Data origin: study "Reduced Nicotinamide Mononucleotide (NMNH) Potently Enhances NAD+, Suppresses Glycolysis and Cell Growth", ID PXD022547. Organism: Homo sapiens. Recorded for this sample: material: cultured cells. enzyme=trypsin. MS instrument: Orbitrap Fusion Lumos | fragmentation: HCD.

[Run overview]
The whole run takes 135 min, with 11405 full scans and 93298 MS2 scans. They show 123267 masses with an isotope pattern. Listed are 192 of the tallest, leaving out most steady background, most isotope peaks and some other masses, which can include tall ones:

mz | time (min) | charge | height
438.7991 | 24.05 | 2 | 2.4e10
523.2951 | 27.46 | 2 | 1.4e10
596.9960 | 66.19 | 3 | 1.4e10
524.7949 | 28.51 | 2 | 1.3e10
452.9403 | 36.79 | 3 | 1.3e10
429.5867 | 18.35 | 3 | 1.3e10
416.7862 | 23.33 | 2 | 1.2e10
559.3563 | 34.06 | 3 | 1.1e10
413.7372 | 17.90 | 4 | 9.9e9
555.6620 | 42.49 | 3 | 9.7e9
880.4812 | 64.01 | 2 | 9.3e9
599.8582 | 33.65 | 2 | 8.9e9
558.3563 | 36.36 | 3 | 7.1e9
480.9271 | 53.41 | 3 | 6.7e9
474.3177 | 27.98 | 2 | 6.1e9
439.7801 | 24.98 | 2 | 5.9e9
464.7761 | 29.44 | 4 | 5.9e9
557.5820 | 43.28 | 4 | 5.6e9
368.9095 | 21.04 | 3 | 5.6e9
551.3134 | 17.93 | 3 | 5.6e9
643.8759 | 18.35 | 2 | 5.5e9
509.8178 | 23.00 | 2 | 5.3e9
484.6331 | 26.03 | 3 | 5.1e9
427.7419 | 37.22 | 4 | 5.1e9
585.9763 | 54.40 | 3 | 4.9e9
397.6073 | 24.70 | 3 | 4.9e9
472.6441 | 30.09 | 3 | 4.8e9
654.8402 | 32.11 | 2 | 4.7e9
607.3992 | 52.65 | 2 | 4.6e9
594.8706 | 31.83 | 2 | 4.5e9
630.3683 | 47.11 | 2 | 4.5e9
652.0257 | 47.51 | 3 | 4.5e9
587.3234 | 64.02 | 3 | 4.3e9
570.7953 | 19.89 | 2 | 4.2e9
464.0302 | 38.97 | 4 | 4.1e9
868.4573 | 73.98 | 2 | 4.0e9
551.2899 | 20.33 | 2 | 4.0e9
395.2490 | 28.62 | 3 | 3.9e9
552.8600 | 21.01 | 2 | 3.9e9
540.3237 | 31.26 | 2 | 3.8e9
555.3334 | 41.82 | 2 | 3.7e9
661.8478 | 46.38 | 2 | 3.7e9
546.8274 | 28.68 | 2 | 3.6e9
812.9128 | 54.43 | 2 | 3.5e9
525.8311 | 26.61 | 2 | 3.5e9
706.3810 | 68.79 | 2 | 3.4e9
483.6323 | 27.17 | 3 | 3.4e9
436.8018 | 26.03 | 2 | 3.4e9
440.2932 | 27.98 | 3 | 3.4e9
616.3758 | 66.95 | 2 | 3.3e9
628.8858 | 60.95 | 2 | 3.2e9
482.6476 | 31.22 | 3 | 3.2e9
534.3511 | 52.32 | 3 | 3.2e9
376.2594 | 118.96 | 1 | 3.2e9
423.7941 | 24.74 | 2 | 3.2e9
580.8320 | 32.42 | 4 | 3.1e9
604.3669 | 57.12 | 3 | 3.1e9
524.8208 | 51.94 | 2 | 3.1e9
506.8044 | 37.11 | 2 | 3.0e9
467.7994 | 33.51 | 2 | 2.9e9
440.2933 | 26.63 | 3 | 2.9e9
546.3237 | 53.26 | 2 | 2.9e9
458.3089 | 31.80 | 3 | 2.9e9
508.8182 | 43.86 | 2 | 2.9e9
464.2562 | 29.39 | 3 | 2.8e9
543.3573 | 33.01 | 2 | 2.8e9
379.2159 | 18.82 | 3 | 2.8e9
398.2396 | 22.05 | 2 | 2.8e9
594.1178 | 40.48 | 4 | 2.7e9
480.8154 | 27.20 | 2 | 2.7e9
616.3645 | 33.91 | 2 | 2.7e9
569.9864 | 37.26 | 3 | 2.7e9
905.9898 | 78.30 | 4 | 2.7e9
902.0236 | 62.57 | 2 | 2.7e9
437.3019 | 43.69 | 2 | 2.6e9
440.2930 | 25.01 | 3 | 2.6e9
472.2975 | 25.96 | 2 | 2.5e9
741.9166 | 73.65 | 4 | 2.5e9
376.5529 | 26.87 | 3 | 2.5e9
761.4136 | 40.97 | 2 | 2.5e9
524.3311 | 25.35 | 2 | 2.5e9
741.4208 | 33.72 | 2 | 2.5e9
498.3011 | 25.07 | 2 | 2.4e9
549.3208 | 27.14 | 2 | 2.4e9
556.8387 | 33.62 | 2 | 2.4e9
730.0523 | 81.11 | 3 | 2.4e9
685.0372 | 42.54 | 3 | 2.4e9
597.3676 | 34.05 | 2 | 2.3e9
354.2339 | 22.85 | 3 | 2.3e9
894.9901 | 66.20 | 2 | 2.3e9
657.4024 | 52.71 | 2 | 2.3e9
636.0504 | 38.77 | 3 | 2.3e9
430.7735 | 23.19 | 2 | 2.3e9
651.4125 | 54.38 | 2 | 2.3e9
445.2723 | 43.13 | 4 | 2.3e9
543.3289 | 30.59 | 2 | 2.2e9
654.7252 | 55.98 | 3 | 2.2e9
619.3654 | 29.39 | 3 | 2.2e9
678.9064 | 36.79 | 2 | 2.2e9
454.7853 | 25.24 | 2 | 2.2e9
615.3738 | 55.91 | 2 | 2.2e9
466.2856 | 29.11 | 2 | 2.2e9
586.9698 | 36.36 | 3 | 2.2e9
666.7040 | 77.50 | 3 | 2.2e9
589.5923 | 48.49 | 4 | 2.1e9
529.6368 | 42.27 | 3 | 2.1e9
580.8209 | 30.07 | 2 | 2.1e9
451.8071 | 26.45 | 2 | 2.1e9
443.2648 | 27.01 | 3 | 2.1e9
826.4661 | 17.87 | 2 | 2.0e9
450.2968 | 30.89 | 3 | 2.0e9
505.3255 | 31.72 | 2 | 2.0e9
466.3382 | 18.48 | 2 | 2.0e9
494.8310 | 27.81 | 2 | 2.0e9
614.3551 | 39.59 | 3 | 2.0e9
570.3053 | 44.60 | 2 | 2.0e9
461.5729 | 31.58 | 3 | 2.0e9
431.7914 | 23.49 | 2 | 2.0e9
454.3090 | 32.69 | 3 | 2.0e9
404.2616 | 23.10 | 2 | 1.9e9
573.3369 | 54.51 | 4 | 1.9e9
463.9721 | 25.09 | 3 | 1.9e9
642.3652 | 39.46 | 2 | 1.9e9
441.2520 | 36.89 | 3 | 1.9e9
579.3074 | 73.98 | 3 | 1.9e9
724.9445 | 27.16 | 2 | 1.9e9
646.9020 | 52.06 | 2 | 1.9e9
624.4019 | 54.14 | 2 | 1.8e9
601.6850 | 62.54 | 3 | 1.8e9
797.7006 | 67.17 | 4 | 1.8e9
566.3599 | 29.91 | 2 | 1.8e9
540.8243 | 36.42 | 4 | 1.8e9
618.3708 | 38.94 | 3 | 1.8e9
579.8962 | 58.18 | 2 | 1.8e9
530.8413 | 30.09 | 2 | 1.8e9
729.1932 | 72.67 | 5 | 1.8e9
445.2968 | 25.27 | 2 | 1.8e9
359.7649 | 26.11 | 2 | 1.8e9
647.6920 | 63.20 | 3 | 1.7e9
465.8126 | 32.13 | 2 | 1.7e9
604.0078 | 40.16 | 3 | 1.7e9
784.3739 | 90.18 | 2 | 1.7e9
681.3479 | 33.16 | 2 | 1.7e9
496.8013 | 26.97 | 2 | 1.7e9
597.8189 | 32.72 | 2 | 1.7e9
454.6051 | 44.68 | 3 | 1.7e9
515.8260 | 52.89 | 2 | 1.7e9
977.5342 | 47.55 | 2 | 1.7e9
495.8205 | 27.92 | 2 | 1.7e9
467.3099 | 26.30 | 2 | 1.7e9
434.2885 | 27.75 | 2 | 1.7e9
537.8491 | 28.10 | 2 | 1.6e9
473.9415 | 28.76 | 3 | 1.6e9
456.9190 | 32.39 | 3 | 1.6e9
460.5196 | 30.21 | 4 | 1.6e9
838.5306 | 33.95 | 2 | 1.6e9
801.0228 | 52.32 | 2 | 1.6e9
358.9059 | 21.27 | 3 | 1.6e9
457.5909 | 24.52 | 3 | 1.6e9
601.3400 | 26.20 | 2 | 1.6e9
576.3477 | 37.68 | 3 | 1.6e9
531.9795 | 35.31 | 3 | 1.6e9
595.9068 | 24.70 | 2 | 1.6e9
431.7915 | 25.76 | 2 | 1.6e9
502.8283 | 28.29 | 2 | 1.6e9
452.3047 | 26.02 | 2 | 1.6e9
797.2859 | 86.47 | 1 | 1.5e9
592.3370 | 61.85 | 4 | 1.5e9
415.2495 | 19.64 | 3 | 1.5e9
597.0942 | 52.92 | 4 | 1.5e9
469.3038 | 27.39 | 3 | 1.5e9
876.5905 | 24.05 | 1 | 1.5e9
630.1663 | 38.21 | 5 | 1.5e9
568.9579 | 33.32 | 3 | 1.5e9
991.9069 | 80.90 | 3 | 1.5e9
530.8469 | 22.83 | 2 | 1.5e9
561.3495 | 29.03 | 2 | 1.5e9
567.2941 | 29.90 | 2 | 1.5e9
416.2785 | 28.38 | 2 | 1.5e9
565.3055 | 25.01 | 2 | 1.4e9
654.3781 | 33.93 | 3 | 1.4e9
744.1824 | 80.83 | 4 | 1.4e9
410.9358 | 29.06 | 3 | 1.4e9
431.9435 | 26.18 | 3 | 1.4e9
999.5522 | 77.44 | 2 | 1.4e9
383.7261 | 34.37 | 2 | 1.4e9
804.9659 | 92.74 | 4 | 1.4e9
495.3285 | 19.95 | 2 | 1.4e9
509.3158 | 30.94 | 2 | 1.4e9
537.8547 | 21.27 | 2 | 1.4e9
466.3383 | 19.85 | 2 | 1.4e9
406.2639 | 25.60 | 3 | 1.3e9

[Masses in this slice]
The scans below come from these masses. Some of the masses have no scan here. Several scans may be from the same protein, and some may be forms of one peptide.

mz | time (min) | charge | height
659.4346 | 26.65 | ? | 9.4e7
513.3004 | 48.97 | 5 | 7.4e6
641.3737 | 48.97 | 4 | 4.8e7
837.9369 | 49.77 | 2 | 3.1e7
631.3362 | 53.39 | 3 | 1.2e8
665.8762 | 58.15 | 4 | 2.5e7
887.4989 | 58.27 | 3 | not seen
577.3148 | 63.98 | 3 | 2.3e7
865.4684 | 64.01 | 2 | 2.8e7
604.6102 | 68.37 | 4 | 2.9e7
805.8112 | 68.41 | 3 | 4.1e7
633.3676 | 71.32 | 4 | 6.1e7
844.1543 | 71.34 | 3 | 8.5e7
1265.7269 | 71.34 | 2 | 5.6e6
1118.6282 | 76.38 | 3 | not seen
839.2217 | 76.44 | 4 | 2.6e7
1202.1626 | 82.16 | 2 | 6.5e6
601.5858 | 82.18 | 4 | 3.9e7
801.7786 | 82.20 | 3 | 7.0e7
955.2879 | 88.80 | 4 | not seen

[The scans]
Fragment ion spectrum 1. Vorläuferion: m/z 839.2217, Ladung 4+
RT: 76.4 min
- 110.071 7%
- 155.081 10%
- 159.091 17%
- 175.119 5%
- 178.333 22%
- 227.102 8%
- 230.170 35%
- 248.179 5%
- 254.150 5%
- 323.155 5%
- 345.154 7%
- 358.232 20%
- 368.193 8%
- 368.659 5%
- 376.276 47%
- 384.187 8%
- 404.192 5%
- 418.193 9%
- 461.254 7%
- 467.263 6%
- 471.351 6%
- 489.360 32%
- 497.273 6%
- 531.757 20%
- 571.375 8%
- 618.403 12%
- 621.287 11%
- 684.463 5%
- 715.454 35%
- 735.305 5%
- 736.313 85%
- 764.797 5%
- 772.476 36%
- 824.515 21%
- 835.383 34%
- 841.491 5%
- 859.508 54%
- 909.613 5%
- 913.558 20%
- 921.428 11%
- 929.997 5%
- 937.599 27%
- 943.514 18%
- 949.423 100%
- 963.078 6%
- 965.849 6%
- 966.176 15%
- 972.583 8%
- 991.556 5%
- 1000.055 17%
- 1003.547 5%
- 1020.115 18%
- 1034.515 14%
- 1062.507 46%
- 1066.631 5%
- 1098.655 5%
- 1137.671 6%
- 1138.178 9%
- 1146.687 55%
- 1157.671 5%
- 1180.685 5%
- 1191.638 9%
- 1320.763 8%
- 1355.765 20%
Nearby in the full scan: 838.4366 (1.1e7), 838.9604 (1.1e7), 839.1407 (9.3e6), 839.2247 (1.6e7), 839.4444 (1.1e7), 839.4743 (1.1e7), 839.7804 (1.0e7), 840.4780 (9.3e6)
Interpretation: [TMT6plex]-SSGC[Carbamidomethyl]DVNLPGVNVK[TMT6plex]LPTGQISGPEIK[TMT6plex]
ID confidence: 99%
Other possibilities: nothing close
Source protein: Neuroblast differentiation-associated protein AHNAK (AHNAK, Q09666)
Ion assignments: 155.081: internal PG | 227.102: internal PE | 230.170: intact tag | 254.150: internal PGV | 358.232: y(4)(2+) | 368.193: internal PGVN | 376.276: y(1) | 384.187: internal PTGQ | 461.254: b(3) | 467.263: internal PGVNV | 471.351: y(2)-H2O | 489.360: y(2) | 497.273: internal PTGQI | 571.375: internal NVK[TMT6plex] | 618.403: y(3) | 621.287: b(4) | 684.463: internal NVK[TMT6plex]L | 715.454: y(4) | 736.313: b(5) | 764.797: y(18)(3+) | 772.476: y(5) | 824.515: internal PGVNVK[TMT6plex] | 835.383: b(6) | 841.491: y(6)-H2O | 859.508: y(6) | 913.558: y(13)(2+) | 921.428: a(7) | 943.514: b(14)(2+) | 949.423: b(7) | 972.583: y(7) | 1000.055: b(15)(2+) | 1020.115: y(15)(2+) | 1034.515: a(8) | 1062.507: b(8) | 1137.671: y(18)-H2O(2+) | 1138.178: y(18)-NH3(2+) | 1146.687: y(18)(2+) | 1157.671: y(9) | 1191.638: b(19)(2+) | 1355.765: y(11)

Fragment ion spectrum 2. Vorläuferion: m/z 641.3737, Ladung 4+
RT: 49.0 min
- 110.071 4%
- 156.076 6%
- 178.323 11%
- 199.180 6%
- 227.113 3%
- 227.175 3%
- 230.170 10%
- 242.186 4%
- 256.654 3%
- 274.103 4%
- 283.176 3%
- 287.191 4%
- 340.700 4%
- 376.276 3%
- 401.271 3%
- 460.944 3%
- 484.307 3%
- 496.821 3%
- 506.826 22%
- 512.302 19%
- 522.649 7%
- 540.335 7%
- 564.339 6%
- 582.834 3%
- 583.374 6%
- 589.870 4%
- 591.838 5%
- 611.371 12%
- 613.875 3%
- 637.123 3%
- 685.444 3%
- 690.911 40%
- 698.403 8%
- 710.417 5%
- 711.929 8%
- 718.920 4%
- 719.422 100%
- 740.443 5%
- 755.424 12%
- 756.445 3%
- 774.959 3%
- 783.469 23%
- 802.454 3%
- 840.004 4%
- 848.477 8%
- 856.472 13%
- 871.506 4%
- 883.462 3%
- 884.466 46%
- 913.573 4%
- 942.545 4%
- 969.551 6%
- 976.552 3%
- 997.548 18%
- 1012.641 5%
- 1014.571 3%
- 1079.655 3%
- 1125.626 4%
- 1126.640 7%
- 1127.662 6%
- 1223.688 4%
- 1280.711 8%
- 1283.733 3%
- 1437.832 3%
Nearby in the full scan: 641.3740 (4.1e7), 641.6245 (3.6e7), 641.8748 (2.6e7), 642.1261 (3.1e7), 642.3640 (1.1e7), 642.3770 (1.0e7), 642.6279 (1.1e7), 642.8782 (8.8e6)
Interpretation: GPQVSGELK[TMT6plex]GPGVDVNLK[TMT6plex]GPR
ID confidence: 90%
Other possibilities: nothing close
Source protein: Neuroblast differentiation-associated protein AHNAK (AHNAK, Q09666)
Ion assignments: 230.170: intact tag | 274.103: internal SGE | 460.944: y(11)(3+) | 506.826: y(7)(2+) | 564.339: y(8)(2+) | 582.834: b(10)-H2O(2+) | 591.838: b(10)(2+) | 613.875: y(9)(2+) | 637.123: precursor-NH3(4+) | 690.911: y(11)(2+) | 710.417: y(12)-H2O(2+) | 719.422: y(12)(2+) | 913.573: y(6) | 1012.641: y(7) | 1127.662: y(8) | 1437.832: y(12)

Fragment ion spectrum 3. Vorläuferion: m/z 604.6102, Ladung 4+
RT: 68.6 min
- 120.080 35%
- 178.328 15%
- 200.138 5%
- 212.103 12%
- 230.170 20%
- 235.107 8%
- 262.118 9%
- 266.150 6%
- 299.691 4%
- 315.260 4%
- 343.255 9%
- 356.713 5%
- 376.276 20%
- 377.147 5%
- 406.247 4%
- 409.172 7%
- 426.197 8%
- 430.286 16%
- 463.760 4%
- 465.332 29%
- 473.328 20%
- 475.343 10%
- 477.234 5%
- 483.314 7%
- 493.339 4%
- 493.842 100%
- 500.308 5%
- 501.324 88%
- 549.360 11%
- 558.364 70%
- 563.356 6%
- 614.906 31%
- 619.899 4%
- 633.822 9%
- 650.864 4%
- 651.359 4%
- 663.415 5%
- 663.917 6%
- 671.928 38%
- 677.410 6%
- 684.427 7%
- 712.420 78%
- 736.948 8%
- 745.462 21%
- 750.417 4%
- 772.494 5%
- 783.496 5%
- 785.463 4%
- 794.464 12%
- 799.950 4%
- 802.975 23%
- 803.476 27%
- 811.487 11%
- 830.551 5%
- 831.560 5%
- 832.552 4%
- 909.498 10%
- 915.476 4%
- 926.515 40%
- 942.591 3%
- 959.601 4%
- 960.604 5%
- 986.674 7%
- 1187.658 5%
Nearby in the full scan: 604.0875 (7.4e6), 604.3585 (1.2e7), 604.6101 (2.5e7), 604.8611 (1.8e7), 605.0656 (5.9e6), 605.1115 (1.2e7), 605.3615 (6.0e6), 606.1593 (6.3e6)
Interpretation: [TMT6plex]-ISAPNVDFNLEGPK[TMT6plex]VK[TMT6plex]
ID confidence: 99%
Other possibilities: nothing close
Source protein: Neuroblast differentiation-associated protein AHNAK (AHNAK, Q09666)
Ion assignments: 120.080: imm. F | 212.103: internal PN | 230.170: intact tag | 262.118: internal FN | 315.260: a(1) | 343.255: b(1) | 376.276: y(1) | 377.147: internal DFN | 426.197: internal PNVD | 430.286: b(2) | 465.332: y(4)(2+) | 473.328: a(3) | 475.343: y(2) | 483.314: b(3)-H2O | 493.842: y(5)(2+) | 501.324: b(3) | 549.360: y(6)-H2O(2+) | 558.364: y(6)(2+) | 614.906: y(7)(2+) | 663.415: y(8)-NH3(2+) | 663.917: y(8)-NH3(2+)+i | 671.928: y(8)(2+) | 684.427: a(5) | 712.420: b(5) | 736.948: y(9)-NH3(2+) | 745.462: y(9)(2+) | 783.496: a(6) | 794.464: b(6)-NH3 | 802.975: y(10)(2+) | 803.476: y(10)(2+)+i | 811.487: b(6) | 926.515: b(7) | 986.674: y(5)

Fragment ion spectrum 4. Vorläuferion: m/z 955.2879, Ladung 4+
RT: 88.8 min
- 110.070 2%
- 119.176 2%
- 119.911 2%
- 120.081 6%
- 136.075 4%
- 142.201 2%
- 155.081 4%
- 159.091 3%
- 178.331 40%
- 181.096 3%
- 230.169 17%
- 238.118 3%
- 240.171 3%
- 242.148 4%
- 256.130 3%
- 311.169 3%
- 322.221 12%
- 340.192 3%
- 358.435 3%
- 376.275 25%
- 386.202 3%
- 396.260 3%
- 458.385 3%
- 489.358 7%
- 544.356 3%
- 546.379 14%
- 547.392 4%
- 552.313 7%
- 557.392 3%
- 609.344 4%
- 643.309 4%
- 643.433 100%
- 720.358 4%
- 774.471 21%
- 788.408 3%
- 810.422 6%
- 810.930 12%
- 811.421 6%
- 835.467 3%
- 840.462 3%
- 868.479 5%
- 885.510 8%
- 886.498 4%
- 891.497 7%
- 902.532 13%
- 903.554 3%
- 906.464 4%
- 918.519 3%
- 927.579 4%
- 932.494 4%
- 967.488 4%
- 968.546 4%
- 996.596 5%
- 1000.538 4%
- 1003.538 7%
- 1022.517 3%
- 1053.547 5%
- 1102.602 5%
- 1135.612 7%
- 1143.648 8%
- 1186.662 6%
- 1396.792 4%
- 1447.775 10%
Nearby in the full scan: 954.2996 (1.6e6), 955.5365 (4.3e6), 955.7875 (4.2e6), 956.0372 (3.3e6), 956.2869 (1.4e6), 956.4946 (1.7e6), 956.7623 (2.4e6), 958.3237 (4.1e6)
Interpretation: GSLGATGEIK[TMT6plex]GPTVGGGLPGIGVQGLEGNLQMPGIK[TMT6plex]
ID confidence: 90%
Other possibilities: nothing close
Source protein: Neuroblast differentiation-associated protein AHNAK (AHNAK, Q09666)
Ion assignments: 155.081: internal GP | 230.169: intact tag | 238.118: internal GPT-H2O | 242.148: internal LQ | 256.130: internal GPT | 322.221: y(4)(2+) | 376.275: y(1) | 386.202: b(5) | 489.358: y(2) | 546.379: y(3) | 552.313: internal PGIGVQ | 643.433: y(4) | 774.471: y(5) | 891.497: b(18)(2+) | 902.532: y(6) | 968.546: b(20)(2+) | 1143.648: b(10) | 1186.662: y(9)

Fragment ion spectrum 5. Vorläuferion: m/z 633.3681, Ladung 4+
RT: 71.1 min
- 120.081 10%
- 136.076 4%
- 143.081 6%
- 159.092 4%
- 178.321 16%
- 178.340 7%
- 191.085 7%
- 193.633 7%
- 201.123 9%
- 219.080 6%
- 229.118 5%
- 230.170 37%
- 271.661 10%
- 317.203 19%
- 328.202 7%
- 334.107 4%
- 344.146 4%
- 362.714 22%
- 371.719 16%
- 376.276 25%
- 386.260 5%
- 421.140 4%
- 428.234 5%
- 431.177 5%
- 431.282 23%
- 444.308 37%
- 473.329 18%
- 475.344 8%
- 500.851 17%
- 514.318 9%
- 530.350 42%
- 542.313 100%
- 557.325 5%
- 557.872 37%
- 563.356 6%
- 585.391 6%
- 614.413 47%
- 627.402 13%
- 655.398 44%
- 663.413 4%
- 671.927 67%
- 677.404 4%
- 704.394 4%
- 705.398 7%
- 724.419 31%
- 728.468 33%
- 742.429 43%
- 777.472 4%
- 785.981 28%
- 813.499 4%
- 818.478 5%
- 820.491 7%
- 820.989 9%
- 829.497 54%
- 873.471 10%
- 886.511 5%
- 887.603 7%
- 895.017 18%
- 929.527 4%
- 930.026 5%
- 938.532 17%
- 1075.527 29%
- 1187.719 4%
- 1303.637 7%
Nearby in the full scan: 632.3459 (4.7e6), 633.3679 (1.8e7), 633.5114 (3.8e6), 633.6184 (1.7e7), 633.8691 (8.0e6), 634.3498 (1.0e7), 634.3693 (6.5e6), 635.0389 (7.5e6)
Interpretation: [TMT6plex]-SPQISMSDIDLNLK[TMT6plex]GPK[TMT6plex]
ID confidence: 99%
Other possibilities: nothing close
Source protein: Neuroblast differentiation-associated protein AHNAK (AHNAK, Q09666)
Ion assignments: 191.085: internal SM-CO | 201.123: internal IS | 219.080: internal SM | 229.118: internal DI | 230.170: intact tag | 317.203: b(1) | 334.107: internal MSD | 344.146: internal DID | 376.276: y(1) | 386.260: a(2) | 421.140: internal SMSD | 431.177: internal SDID | 444.308: y(4)(2+) | 473.329: y(2) | 500.851: y(5)(2+) | 514.318: a(3) | 530.350: y(3) | 542.313: b(3) | 557.872: y(6)(2+) | 585.391: internal NLK[TMT6plex] | 614.413: y(7)(2+) | 627.402: a(4) | 655.398: b(4) | 663.413: y(8)-NH3(2+) | 671.927: y(8)(2+) | 724.419: b(5)-H2O | 728.468: y(9)(2+) | 742.429: b(5) | 777.472: y(10)-NH3(2+) | 785.981: y(10)(2+) | 820.491: y(11)-H2O(2+) | 820.989: y(11)-NH3(2+) | 829.497: y(11)(2+) | 873.471: b(6) | 886.511: y(12)-NH3(2+) | 887.603: y(4) | 895.017: y(12)(2+) | 929.527: y(13)-H2O(2+) | 930.026: y(13)-NH3(2+) | 938.532: y(13)(2+) | 1075.527: b(8) | 1303.637: b(10)

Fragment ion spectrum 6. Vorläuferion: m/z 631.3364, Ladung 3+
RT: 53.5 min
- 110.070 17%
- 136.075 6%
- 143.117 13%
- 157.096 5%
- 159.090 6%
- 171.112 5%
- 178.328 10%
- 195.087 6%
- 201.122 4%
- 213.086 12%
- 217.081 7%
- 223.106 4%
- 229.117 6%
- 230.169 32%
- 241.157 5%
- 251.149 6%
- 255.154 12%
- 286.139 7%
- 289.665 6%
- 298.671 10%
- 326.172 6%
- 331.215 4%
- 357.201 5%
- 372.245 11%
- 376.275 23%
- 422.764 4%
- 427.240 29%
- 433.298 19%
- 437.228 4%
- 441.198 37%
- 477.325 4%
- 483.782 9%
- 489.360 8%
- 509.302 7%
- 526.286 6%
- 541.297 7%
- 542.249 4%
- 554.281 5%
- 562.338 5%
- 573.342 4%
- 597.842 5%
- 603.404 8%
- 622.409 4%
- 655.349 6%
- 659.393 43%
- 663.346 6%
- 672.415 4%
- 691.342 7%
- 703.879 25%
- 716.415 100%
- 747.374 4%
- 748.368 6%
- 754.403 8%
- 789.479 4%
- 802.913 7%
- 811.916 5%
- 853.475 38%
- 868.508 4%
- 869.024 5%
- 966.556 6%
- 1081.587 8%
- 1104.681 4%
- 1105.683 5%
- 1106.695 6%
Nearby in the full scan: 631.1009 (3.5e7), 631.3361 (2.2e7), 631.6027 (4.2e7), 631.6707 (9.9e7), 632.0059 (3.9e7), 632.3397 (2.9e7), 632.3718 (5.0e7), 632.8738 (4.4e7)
Interpretation: VGIDTPDIDIHGPEGK[TMT6plex]
ID confidence: 99%
Other possibilities: nothing close
Source protein: Neuroblast differentiation-associated protein AHNAK (AHNAK, Q09666)
Ion assignments: 110.070: imm. H | 143.117: internal GI-CO | 157.096: b(2) | 171.112: internal GI | 195.087: internal HG | 201.122: internal ID-CO | 213.086: internal PD | 217.081: internal DT | 229.117: internal ID | 230.169: intact tag | 251.149: internal IH | 286.139: internal GID | 326.172: internal PDI | 376.275: y(1) | 427.240: y(6)(2+) | 433.298: y(2) | 441.198: internal PDID | 483.782: y(7)(2+) | 541.297: y(8)(2+) | 554.281: internal PDIDI | 562.338: y(3) | 597.842: y(9)(2+) | 655.349: y(10)(2+) | 659.393: y(4) | 691.342: internal PDIDIH | 703.879: y(11)(2+) | 716.415: y(5) | 754.403: y(12)(2+) | 802.913: y(13)-H2O(2+) | 811.916: y(13)(2+) | 853.475: y(6) | 966.556: y(7) | 1081.587: y(8)

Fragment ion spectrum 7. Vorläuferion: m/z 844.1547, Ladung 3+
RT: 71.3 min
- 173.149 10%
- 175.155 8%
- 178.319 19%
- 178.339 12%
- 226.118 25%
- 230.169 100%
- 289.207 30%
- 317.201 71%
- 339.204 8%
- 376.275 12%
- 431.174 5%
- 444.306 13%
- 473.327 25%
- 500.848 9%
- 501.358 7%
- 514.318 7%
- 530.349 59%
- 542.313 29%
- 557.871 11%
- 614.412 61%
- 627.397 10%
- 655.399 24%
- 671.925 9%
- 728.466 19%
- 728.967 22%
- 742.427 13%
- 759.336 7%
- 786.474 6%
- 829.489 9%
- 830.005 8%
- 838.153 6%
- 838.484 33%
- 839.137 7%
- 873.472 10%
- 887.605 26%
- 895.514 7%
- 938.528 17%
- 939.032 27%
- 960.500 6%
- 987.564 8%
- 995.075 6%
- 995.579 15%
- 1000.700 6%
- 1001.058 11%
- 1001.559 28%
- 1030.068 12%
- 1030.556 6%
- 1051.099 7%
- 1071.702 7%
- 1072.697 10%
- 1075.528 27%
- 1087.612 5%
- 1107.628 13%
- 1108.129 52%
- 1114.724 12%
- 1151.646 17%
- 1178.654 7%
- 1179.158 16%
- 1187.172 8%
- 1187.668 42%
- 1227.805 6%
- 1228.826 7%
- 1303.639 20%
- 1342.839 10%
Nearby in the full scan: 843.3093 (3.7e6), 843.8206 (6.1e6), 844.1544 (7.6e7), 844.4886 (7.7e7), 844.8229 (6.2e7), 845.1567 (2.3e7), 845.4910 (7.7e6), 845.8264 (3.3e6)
Same neutral mass as scan 5, at another charge and at about the same time. Shared peaks include that scan's y(4)(2+), y(5)(2+), y(6)(2+), y(7)(2+), y(8)(2+), y(9)(2+), y(11)(2+) and y(13)(2+).
Interpretation: [TMT6plex]-SPQISMSDIDLNLK[TMT6plex]GPK[TMT6plex]
ID confidence: 99%
Other possibilities: nothing close
Source protein: Neuroblast differentiation-associated protein AHNAK (AHNAK, Q09666)
Ion assignments: 226.118: internal PQ | 230.169: intact tag | 289.207: a(1) | 317.201: b(1) | 339.204: internal PQI | 376.275: y(1) | 431.174: internal SDID | 444.306: y(4)(2+) | 473.327: y(2) | 500.848: y(5)(2+) | 514.318: a(3) | 530.349: y(3) | 542.313: b(3) | 557.871: y(6)(2+) | 614.412: y(7)(2+) | 627.397: a(4) | 655.399: b(4) | 671.925: y(8)(2+) | 728.466: y(9)(2+) | 728.967: y(9)(2+)+i | 742.427: b(5) | 829.489: y(11)(2+) | 838.153: precursor-H2O(3+) | 838.484: precursor-NH3(3+) | 873.472: b(6) | 887.605: y(4) | 938.528: y(13)(2+) | 939.032: y(13)(2+)+i | 960.500: b(7) | 995.075: y(14)(2+) | 995.579: y(14)(2+)+i | 1001.058: b(14)(2+) | 1075.528: b(8) | 1107.628: y(16)(2+) | 1114.724: y(6) | 1227.805: y(7) | 1303.639: b(10) | 1342.839: y(8)

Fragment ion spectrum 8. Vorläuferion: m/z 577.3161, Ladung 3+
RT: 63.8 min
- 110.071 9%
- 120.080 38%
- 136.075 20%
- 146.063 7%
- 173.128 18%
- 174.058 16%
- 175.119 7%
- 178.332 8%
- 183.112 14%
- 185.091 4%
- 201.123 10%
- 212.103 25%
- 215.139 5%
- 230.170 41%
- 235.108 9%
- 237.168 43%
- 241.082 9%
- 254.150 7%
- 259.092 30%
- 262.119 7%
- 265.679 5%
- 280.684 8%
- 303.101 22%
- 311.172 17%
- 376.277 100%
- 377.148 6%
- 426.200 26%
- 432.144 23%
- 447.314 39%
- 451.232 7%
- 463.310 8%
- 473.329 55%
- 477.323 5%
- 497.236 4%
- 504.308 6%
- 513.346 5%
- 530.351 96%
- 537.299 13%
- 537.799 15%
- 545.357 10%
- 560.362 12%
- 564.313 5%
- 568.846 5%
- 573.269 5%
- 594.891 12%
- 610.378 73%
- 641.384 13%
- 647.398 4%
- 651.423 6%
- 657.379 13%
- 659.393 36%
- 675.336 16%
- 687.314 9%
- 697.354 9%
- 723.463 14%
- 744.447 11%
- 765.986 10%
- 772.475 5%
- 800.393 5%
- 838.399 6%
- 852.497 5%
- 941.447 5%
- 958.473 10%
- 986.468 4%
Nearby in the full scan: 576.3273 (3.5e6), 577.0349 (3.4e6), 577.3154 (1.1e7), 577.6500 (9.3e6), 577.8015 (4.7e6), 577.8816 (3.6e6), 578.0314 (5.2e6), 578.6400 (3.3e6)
Interpretation: ISAPNVDFNLEGPK[TMT6plex]
ID confidence: 99%
Other possibilities: nothing close
Source protein: Neuroblast differentiation-associated protein AHNAK (AHNAK, Q09666)
Ion assignments: 120.080: imm. F | 173.128: a(2) | 183.112: b(2)-H2O | 201.123: b(2) | 212.103: internal PN | 230.170: intact tag | 237.168: y(2)(2+) | 254.150: b(3)-H2O | 262.119: internal FN | 265.679: y(3)(2+) | 311.172: internal PNV | 376.277: y(1) | 377.148: internal DFN | 426.200: internal PNVD | 473.329: y(2) | 530.351: y(3) | 564.313: b(6)-H2O | 573.269: internal PNVDF | 641.384: y(4)-H2O | 659.393: y(4) | 687.314: internal PNVDFN | 697.354: b(7) | 772.475: y(5) | 941.447: b(9)-NH3 | 958.473: b(9)

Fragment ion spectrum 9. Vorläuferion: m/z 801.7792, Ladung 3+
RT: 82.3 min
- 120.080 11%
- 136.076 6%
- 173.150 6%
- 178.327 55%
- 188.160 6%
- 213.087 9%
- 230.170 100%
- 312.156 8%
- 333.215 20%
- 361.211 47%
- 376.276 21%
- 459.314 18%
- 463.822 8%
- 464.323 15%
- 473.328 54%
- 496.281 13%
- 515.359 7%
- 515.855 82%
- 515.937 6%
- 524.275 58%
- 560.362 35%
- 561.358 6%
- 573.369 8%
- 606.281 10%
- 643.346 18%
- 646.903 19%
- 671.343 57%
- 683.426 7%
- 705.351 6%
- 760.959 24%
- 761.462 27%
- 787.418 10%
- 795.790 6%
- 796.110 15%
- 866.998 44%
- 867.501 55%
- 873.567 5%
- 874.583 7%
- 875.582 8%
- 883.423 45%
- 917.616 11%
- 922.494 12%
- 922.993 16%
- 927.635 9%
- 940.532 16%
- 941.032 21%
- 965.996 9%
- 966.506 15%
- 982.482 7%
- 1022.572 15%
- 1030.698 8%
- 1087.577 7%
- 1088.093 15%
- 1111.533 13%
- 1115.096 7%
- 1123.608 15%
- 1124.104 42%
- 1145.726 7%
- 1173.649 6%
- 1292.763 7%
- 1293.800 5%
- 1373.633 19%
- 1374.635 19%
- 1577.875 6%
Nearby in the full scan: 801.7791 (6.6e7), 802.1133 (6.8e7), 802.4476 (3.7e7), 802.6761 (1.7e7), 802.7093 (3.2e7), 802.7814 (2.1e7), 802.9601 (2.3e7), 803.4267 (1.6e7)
Interpretation: [TMT6plex]-MYFPDVEFDIK[TMT6plex]SPK[TMT6plex]
ID confidence: 99%
Other possibilities: nothing close
Source protein: Neuroblast differentiation-associated protein AHNAK (AHNAK, Q09666)
Ion assignments: 120.080: imm. F | 136.076: imm. Y | 213.087: internal PD | 230.170: intact tag | 312.156: internal PDV | 333.215: a(1) | 361.211: b(1) | 376.276: y(1) | 459.314: y(4)(2+) | 473.328: y(2) | 496.281: a(2) | 515.855: y(5)(2+) | 524.275: b(2) | 560.362: y(3) | 573.369: y(6)(2+) | 643.346: a(3) | 646.903: y(7)(2+) | 671.343: b(3) | 760.959: y(9)(2+) | 761.462: y(9)(2+)+i | 796.110: precursor-NH3(3+) | 866.998: y(11)(2+) | 867.501: y(11)(2+)+i | 883.423: b(5) | 917.616: y(4) | 922.494: b(11)(2+) | 922.993: b(11)(2+)+i | 940.532: y(12)(2+) | 941.032: y(12)(2+)+i | 965.996: b(12)(2+) | 966.506: b(12)(2+)+i | 982.482: b(6) | 1030.698: y(5) | 1111.533: b(7) | 1145.726: y(6) | 1373.633: b(9) | 1374.635: b(9)+i

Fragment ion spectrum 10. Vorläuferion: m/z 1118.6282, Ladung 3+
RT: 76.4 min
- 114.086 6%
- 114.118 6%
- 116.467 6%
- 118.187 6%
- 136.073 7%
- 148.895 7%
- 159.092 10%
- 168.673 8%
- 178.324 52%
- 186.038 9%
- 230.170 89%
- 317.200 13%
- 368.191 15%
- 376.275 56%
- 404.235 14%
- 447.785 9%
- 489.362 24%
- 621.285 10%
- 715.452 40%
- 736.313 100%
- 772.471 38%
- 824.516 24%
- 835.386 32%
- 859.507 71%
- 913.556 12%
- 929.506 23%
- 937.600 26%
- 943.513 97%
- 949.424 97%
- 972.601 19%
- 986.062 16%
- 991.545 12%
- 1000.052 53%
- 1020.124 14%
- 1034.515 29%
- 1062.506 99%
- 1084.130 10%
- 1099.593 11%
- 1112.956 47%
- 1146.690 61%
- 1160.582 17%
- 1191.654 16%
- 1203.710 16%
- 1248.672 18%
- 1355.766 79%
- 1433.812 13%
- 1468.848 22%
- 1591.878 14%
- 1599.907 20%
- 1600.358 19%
The same neutral mass as scan 1, at another charge and at about the same time. Shared peaks include scan 1's y(4), y(5), y(6), y(7), y(11), y(13)(2+), y(15)(2+) and y(18)(2+).
Interpretation: [TMT6plex]-SSGC[Carbamidomethyl]DVNLPGVNVK[TMT6plex]LPTGQISGPEIK[TMT6plex]
ID confidence: 99%
Other possibilities: nothing close
Source protein: Neuroblast differentiation-associated protein AHNAK (AHNAK, Q09666)
Ion assignments: 230.170: intact tag | 317.200: b(1) | 368.191: internal PGVN | 376.275: y(1) | 404.235: b(2) | 489.362: y(2) | 621.285: b(4) | 715.452: y(4) | 736.313: b(5) | 772.471: y(5) | 824.516: internal PGVNVK[TMT6plex] | 835.386: b(6) | 859.507: y(6) | 913.556: y(13)(2+) | 943.513: b(14)(2+) | 949.424: b(7) | 972.601: y(7) | 991.545: b(15)-NH3(2+) | 1000.052: b(15)(2+) | 1020.124: y(15)(2+) | 1034.515: a(8) | 1062.506: b(8) | 1112.956: precursor-NH3(3+) | 1146.690: y(18)(2+) | 1191.654: b(19)(2+) | 1355.766: y(11) | 1468.848: y(12)

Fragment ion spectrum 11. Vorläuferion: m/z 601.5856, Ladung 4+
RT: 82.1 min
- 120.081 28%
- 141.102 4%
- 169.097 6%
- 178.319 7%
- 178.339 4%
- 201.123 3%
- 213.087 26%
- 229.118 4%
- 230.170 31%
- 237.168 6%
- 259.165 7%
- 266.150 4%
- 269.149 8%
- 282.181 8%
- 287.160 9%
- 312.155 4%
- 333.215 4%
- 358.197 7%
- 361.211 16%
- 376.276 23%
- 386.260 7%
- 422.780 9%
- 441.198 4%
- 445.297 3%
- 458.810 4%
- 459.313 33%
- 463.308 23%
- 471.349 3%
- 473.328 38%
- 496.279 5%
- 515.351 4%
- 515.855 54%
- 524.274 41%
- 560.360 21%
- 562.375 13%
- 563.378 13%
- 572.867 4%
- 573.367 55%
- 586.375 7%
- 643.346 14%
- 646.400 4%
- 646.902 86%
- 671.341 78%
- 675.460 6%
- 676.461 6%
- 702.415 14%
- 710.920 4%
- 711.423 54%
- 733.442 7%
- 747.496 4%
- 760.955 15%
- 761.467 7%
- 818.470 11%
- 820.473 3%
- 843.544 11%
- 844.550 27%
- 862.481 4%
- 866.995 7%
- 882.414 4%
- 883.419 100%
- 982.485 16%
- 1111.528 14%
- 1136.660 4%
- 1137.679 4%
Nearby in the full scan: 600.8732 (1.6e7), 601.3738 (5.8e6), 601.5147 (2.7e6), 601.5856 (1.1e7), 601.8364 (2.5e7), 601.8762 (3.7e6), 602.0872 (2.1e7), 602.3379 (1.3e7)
Same neutral mass as scan 9, in a different charge state and at about the same time. Recurring here: scan 9's y(2), y(3), y(4)(2+), y(5)(2+), y(6)(2+), y(7)(2+), y(9)(2+) and y(11)(2+).
Interpretation: [TMT6plex]-MYFPDVEFDIK[TMT6plex]SPK[TMT6plex]
ID confidence: 99%
Other possibilities: nothing close
Source protein: Neuroblast differentiation-associated protein AHNAK (AHNAK, Q09666)
Ion assignments: 120.081: imm. F | 201.123: internal VE-CO | 213.087: internal PD | 229.118: internal VE | 230.170: intact tag | 237.168: y(2)(2+) | 312.155: internal PDV | 333.215: a(1) | 361.211: b(1) | 376.276: y(1) | 441.198: internal PDVE | 445.297: internal K[TMT6plex]S | 459.313: y(4)(2+) | 471.349: internal IK[TMT6plex] | 473.328: y(2) | 496.279: a(2) | 515.855: y(5)(2+) | 524.274: b(2) | 560.360: y(3) | 573.367: y(6)(2+) | 586.375: internal DIK[TMT6plex] | 643.346: a(3) | 646.902: y(7)(2+) | 671.341: b(3) | 702.415: y(8)-H2O(2+) | 711.423: y(8)(2+) | 733.442: internal FDIK[TMT6plex] | 760.955: y(9)(2+) | 818.470: y(10)(2+) | 866.995: y(11)(2+) | 883.419: b(5) | 982.485: b(6) | 1111.528: b(7)

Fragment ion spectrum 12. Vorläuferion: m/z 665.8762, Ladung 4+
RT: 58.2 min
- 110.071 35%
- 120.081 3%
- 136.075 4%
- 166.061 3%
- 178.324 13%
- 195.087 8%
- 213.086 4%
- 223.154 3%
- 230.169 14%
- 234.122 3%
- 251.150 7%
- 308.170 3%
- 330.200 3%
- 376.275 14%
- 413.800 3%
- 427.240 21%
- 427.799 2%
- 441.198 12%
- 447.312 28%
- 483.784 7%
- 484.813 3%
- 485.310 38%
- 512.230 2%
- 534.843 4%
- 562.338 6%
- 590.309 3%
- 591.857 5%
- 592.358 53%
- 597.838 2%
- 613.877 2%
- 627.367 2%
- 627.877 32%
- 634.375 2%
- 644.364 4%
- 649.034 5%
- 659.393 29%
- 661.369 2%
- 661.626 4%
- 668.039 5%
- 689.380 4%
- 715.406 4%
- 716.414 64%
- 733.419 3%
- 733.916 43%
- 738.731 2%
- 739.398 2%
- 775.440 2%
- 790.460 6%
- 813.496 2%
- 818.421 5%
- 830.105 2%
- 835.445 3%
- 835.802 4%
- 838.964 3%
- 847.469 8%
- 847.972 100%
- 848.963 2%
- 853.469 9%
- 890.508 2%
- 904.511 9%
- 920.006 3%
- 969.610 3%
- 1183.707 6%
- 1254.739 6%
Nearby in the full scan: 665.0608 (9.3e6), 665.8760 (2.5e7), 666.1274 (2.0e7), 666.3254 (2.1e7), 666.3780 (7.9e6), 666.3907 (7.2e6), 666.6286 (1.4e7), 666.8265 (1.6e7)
Interpretation: [TMT6plex]-GPK[TMT6plex]IDVDAPDIDIHGPDAK[TMT6plex]
ID confidence: 99%
Other possibilities: nothing close
Source protein: Neuroblast differentiation-associated protein AHNAK (AHNAK, Q09666)
Ion assignments: 110.071: imm. H | 195.087: internal HG | 213.086: internal PD | 223.154: internal IH-CO | 230.169: intact tag | 251.150: internal IH | 308.170: internal IHG | 330.200: y(4)(2+) | 376.275: y(1) | 427.240: y(6)(2+) | 427.799: b(4)(2+) | 441.198: internal PDID | 447.312: y(2) | 483.784: y(7)(2+) | 485.310: b(5)(2+) | 534.843: b(6)(2+) | 562.338: y(3) | 592.358: b(7)(2+) | 597.838: y(9)(2+) | 627.877: b(8)(2+) | 649.034: b(14)(3+) | 659.393: y(4) | 661.369: precursor-H2O(4+) | 661.626: precursor-NH3(4+) | 668.039: b(15)(3+) | 716.414: y(5) | 733.916: b(10)(2+) | 738.731: b(17)(3+) | 739.398: y(12)(2+) | 790.460: b(11)(2+) | 838.964: b(12)-H2O(2+) | 847.972: b(12)(2+) | 853.469: y(6) | 904.511: b(13)(2+) | 969.610: b(5) | 1183.707: b(7) | 1254.739: b(8)

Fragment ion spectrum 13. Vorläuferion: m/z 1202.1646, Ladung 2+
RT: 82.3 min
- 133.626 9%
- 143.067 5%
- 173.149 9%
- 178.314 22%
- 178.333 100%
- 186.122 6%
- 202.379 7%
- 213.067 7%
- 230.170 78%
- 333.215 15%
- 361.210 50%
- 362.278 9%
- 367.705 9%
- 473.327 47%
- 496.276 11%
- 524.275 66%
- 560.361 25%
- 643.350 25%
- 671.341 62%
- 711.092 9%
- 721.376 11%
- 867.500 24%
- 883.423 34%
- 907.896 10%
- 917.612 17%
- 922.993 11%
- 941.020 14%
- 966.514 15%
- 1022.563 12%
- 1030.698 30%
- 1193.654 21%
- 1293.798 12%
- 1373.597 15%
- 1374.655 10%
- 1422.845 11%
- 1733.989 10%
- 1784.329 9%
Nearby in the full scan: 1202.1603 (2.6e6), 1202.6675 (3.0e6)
The same neutral mass as scan 9, in a different charge state and at about the same time. Shared peaks include scan 9's b(1), b(2), b(3), b(5), y(2), y(3), y(4) and y(5).
Interpretation: [TMT6plex]-MYFPDVEFDIK[TMT6plex]SPK[TMT6plex]
ID confidence: 99%
Other possibilities: nothing close
Source protein: Neuroblast differentiation-associated protein AHNAK (AHNAK, Q09666)
Ion assignments: 230.170: intact tag | 333.215: a(1) | 361.210: b(1) | 473.327: y(2) | 496.276: a(2) | 524.275: b(2) | 560.361: y(3) | 643.350: a(3) | 671.341: b(3) | 883.423: b(5) | 917.612: y(4) | 1030.698: y(5) | 1193.654: precursor-NH3(2+)

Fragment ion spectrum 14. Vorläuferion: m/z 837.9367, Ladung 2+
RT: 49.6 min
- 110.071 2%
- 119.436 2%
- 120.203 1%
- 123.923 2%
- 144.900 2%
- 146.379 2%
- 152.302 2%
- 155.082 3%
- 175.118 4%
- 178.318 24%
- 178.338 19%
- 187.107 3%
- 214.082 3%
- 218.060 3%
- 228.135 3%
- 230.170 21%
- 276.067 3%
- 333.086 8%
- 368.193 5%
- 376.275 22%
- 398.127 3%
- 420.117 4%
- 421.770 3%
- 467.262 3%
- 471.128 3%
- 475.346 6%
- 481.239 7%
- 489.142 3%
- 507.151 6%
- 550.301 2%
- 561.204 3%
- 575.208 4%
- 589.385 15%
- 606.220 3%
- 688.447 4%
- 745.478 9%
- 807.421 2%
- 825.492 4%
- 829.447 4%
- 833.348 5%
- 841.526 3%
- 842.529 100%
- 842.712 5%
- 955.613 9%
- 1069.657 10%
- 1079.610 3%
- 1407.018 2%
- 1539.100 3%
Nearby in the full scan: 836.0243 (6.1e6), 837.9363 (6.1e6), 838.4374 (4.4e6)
Interpretation: SSGC[Carbamidomethyl]DVNLPGVNVK[TMT6plex]
ID confidence: 99%
Other possibilities: nothing close
Source protein: Neuroblast differentiation-associated protein AHNAK (AHNAK, Q09666)
Ion assignments: 155.082: internal PG | 214.082: b(3)-H2O | 218.060: internal GC[Carbamidomethyl] | 228.135: internal NL | 230.170: intact tag | 276.067: internal C[Carbamidomethyl]D | 333.086: internal GC[Carbamidomethyl]D | 368.193: internal PGVN | 376.275: y(1) | 420.117: internal SGC[Carbamidomethyl]D | 467.262: internal PGVNV | 475.346: y(2) | 489.142: b(5)-H2O | 507.151: b(5) | 589.385: y(3) | 606.220: b(6) | 688.447: y(4) | 745.478: y(5) | 833.348: b(8) | 842.529: y(6) | 955.613: y(7) | 1069.657: y(8)

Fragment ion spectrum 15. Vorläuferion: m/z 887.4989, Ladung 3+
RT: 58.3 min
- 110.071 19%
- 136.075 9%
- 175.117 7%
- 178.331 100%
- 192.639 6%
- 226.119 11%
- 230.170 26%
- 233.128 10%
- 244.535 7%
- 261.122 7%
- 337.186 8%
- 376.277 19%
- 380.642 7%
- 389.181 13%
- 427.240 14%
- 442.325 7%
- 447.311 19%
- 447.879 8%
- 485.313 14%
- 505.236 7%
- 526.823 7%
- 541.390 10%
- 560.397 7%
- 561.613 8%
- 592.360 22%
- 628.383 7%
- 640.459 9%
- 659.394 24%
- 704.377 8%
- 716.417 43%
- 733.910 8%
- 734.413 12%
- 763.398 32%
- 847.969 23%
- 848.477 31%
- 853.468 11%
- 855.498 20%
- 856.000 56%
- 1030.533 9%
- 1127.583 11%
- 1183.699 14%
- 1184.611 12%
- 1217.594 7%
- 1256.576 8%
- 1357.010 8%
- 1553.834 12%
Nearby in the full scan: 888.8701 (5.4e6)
The same neutral mass as scan 12, at another charge and at about the same time. Shared peaks include scan 12's b(10)(2+), b(12)(2+), y(1), y(2), y(4), y(5), y(6) and y(6)(2+).
Interpretation: [TMT6plex]-GPK[TMT6plex]IDVDAPDIDIHGPDAK[TMT6plex]
ID confidence: 99%
Other possibilities: nothing close
Source protein: Neuroblast differentiation-associated protein AHNAK (AHNAK, Q09666)
Ion assignments: 110.071: imm. H | 230.170: intact tag | 376.277: y(1) | 427.240: y(6)(2+) | 447.311: y(2) | 485.313: b(5)(2+) | 592.360: b(7)(2+) | 659.394: y(4) | 716.417: y(5) | 733.910: b(10)(2+) | 734.413: b(10)(2+)+i | 847.969: b(12)(2+) | 848.477: b(12)(2+)+i | 853.468: y(6) | 1183.699: b(7)

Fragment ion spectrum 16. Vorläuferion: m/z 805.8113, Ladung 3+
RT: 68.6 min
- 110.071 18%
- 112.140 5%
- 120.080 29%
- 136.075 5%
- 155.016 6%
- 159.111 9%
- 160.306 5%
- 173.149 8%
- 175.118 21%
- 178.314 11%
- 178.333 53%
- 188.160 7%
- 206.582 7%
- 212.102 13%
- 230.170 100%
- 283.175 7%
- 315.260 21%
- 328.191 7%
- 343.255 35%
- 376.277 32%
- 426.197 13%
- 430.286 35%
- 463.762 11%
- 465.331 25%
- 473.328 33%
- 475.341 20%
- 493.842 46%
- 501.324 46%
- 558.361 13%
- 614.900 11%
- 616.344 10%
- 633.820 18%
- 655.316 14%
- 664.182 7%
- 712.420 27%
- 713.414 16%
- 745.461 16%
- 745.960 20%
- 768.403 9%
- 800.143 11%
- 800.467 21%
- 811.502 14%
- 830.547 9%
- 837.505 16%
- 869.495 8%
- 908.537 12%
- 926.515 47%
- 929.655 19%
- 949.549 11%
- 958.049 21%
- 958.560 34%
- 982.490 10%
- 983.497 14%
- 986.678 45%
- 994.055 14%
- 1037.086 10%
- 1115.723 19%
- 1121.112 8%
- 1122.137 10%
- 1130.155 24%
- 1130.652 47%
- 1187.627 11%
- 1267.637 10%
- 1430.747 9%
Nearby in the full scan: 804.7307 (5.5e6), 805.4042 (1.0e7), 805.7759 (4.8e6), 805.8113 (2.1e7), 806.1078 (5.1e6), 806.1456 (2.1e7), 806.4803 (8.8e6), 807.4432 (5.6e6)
The same neutral mass as scan 3, at another charge and at about the same time. The peaks in common include that scan's y(1), y(2), y(4)(2+), y(5), y(5)(2+), y(6)(2+), y(7)(2+) and y(9)(2+).
Interpretation: [TMT6plex]-ISAPNVDFNLEGPK[TMT6plex]VK[TMT6plex]
ID confidence: 99%
Other possibilities: nothing close
Source protein: Neuroblast differentiation-associated protein AHNAK (AHNAK, Q09666)
Ion assignments: 120.080: imm. F | 212.102: internal PN | 230.170: intact tag | 315.260: a(1) | 343.255: b(1) | 376.277: y(1) | 426.197: internal PNVD | 430.286: b(2) | 465.331: y(4)(2+) | 473.328: a(3) | 475.341: y(2) | 493.842: y(5)(2+) | 501.324: b(3) | 558.361: y(6)(2+) | 614.900: y(7)(2+) | 712.420: b(5) | 745.461: y(9)(2+) | 745.960: y(9)(2+)+i | 800.143: precursor-NH3(3+) | 926.515: b(7) | 929.655: y(4) | 949.549: y(13)-NH3(2+) | 958.049: y(13)(2+) | 986.678: y(5) | 1037.086: y(15)(2+) | 1115.723: y(6) | 1187.627: b(9)

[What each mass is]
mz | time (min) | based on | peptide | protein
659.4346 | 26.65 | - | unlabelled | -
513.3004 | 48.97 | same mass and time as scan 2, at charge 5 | GPQVSGELK[TMT6plex]GPGVDVNLK[TMT6plex]GPR | AHNAK
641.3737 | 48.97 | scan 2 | GPQVSGELK[TMT6plex]GPGVDVNLK[TMT6plex]GPR | AHNAK
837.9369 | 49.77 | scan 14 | SSGC[Carbamidomethyl]DVNLPGVNVK[TMT6plex] | AHNAK
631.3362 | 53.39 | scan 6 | VGIDTPDIDIHGPEGK[TMT6plex] | AHNAK
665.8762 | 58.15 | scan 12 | [TMT6plex]-GPK[TMT6plex]IDVDAPDIDIHGPDAK[TMT6plex] | AHNAK
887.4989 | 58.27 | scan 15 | [TMT6plex]-GPK[TMT6plex]IDVDAPDIDIHGPDAK[TMT6plex] | AHNAK
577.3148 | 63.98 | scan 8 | ISAPNVDFNLEGPK[TMT6plex] | AHNAK
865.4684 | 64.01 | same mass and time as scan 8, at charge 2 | ISAPNVDFNLEGPK[TMT6plex] | AHNAK
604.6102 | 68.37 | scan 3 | [TMT6plex]-ISAPNVDFNLEGPK[TMT6plex]VK[TMT6plex] | AHNAK
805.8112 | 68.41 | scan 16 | [TMT6plex]-ISAPNVDFNLEGPK[TMT6plex]VK[TMT6plex] | AHNAK
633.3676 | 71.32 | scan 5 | [TMT6plex]-SPQISMSDIDLNLK[TMT6plex]GPK[TMT6plex] | AHNAK
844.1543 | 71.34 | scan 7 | [TMT6plex]-SPQISMSDIDLNLK[TMT6plex]GPK[TMT6plex] | AHNAK
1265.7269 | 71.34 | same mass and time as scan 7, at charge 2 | [TMT6plex]-SPQISMSDIDLNLK[TMT6plex]GPK[TMT6plex] | AHNAK
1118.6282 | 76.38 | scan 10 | [TMT6plex]-SSGC[Carbamidomethyl]DVNLPGVNVK[TMT6plex]LPTGQISGPEIK[TMT6plex] | AHNAK
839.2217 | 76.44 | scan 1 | [TMT6plex]-SSGC[Carbamidomethyl]DVNLPGVNVK[TMT6plex]LPTGQISGPEIK[TMT6plex] | AHNAK
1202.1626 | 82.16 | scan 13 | [TMT6plex]-MYFPDVEFDIK[TMT6plex]SPK[TMT6plex] | AHNAK
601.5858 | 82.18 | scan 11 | [TMT6plex]-MYFPDVEFDIK[TMT6plex]SPK[TMT6plex] | AHNAK
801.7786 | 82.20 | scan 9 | [TMT6plex]-MYFPDVEFDIK[TMT6plex]SPK[TMT6plex] | AHNAK
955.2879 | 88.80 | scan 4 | GSLGATGEIK[TMT6plex]GPTVGGGLPGIGVQGLEGNLQMPGIK[TMT6plex] | AHNAK

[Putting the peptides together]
- Scans 1, 2, 3, 4, 5, 6, 7, 8, 9, 10, 11, 12, 13, 14, 15 and 16: 10 peptides of Neuroblast differentiation-associated protein AHNAK (AHNAK, Q09666). These scans cover residues 3257-3275, 4516-4532, 4560-4575, 5088-5101 and 5426-5524 of its 5890 residues.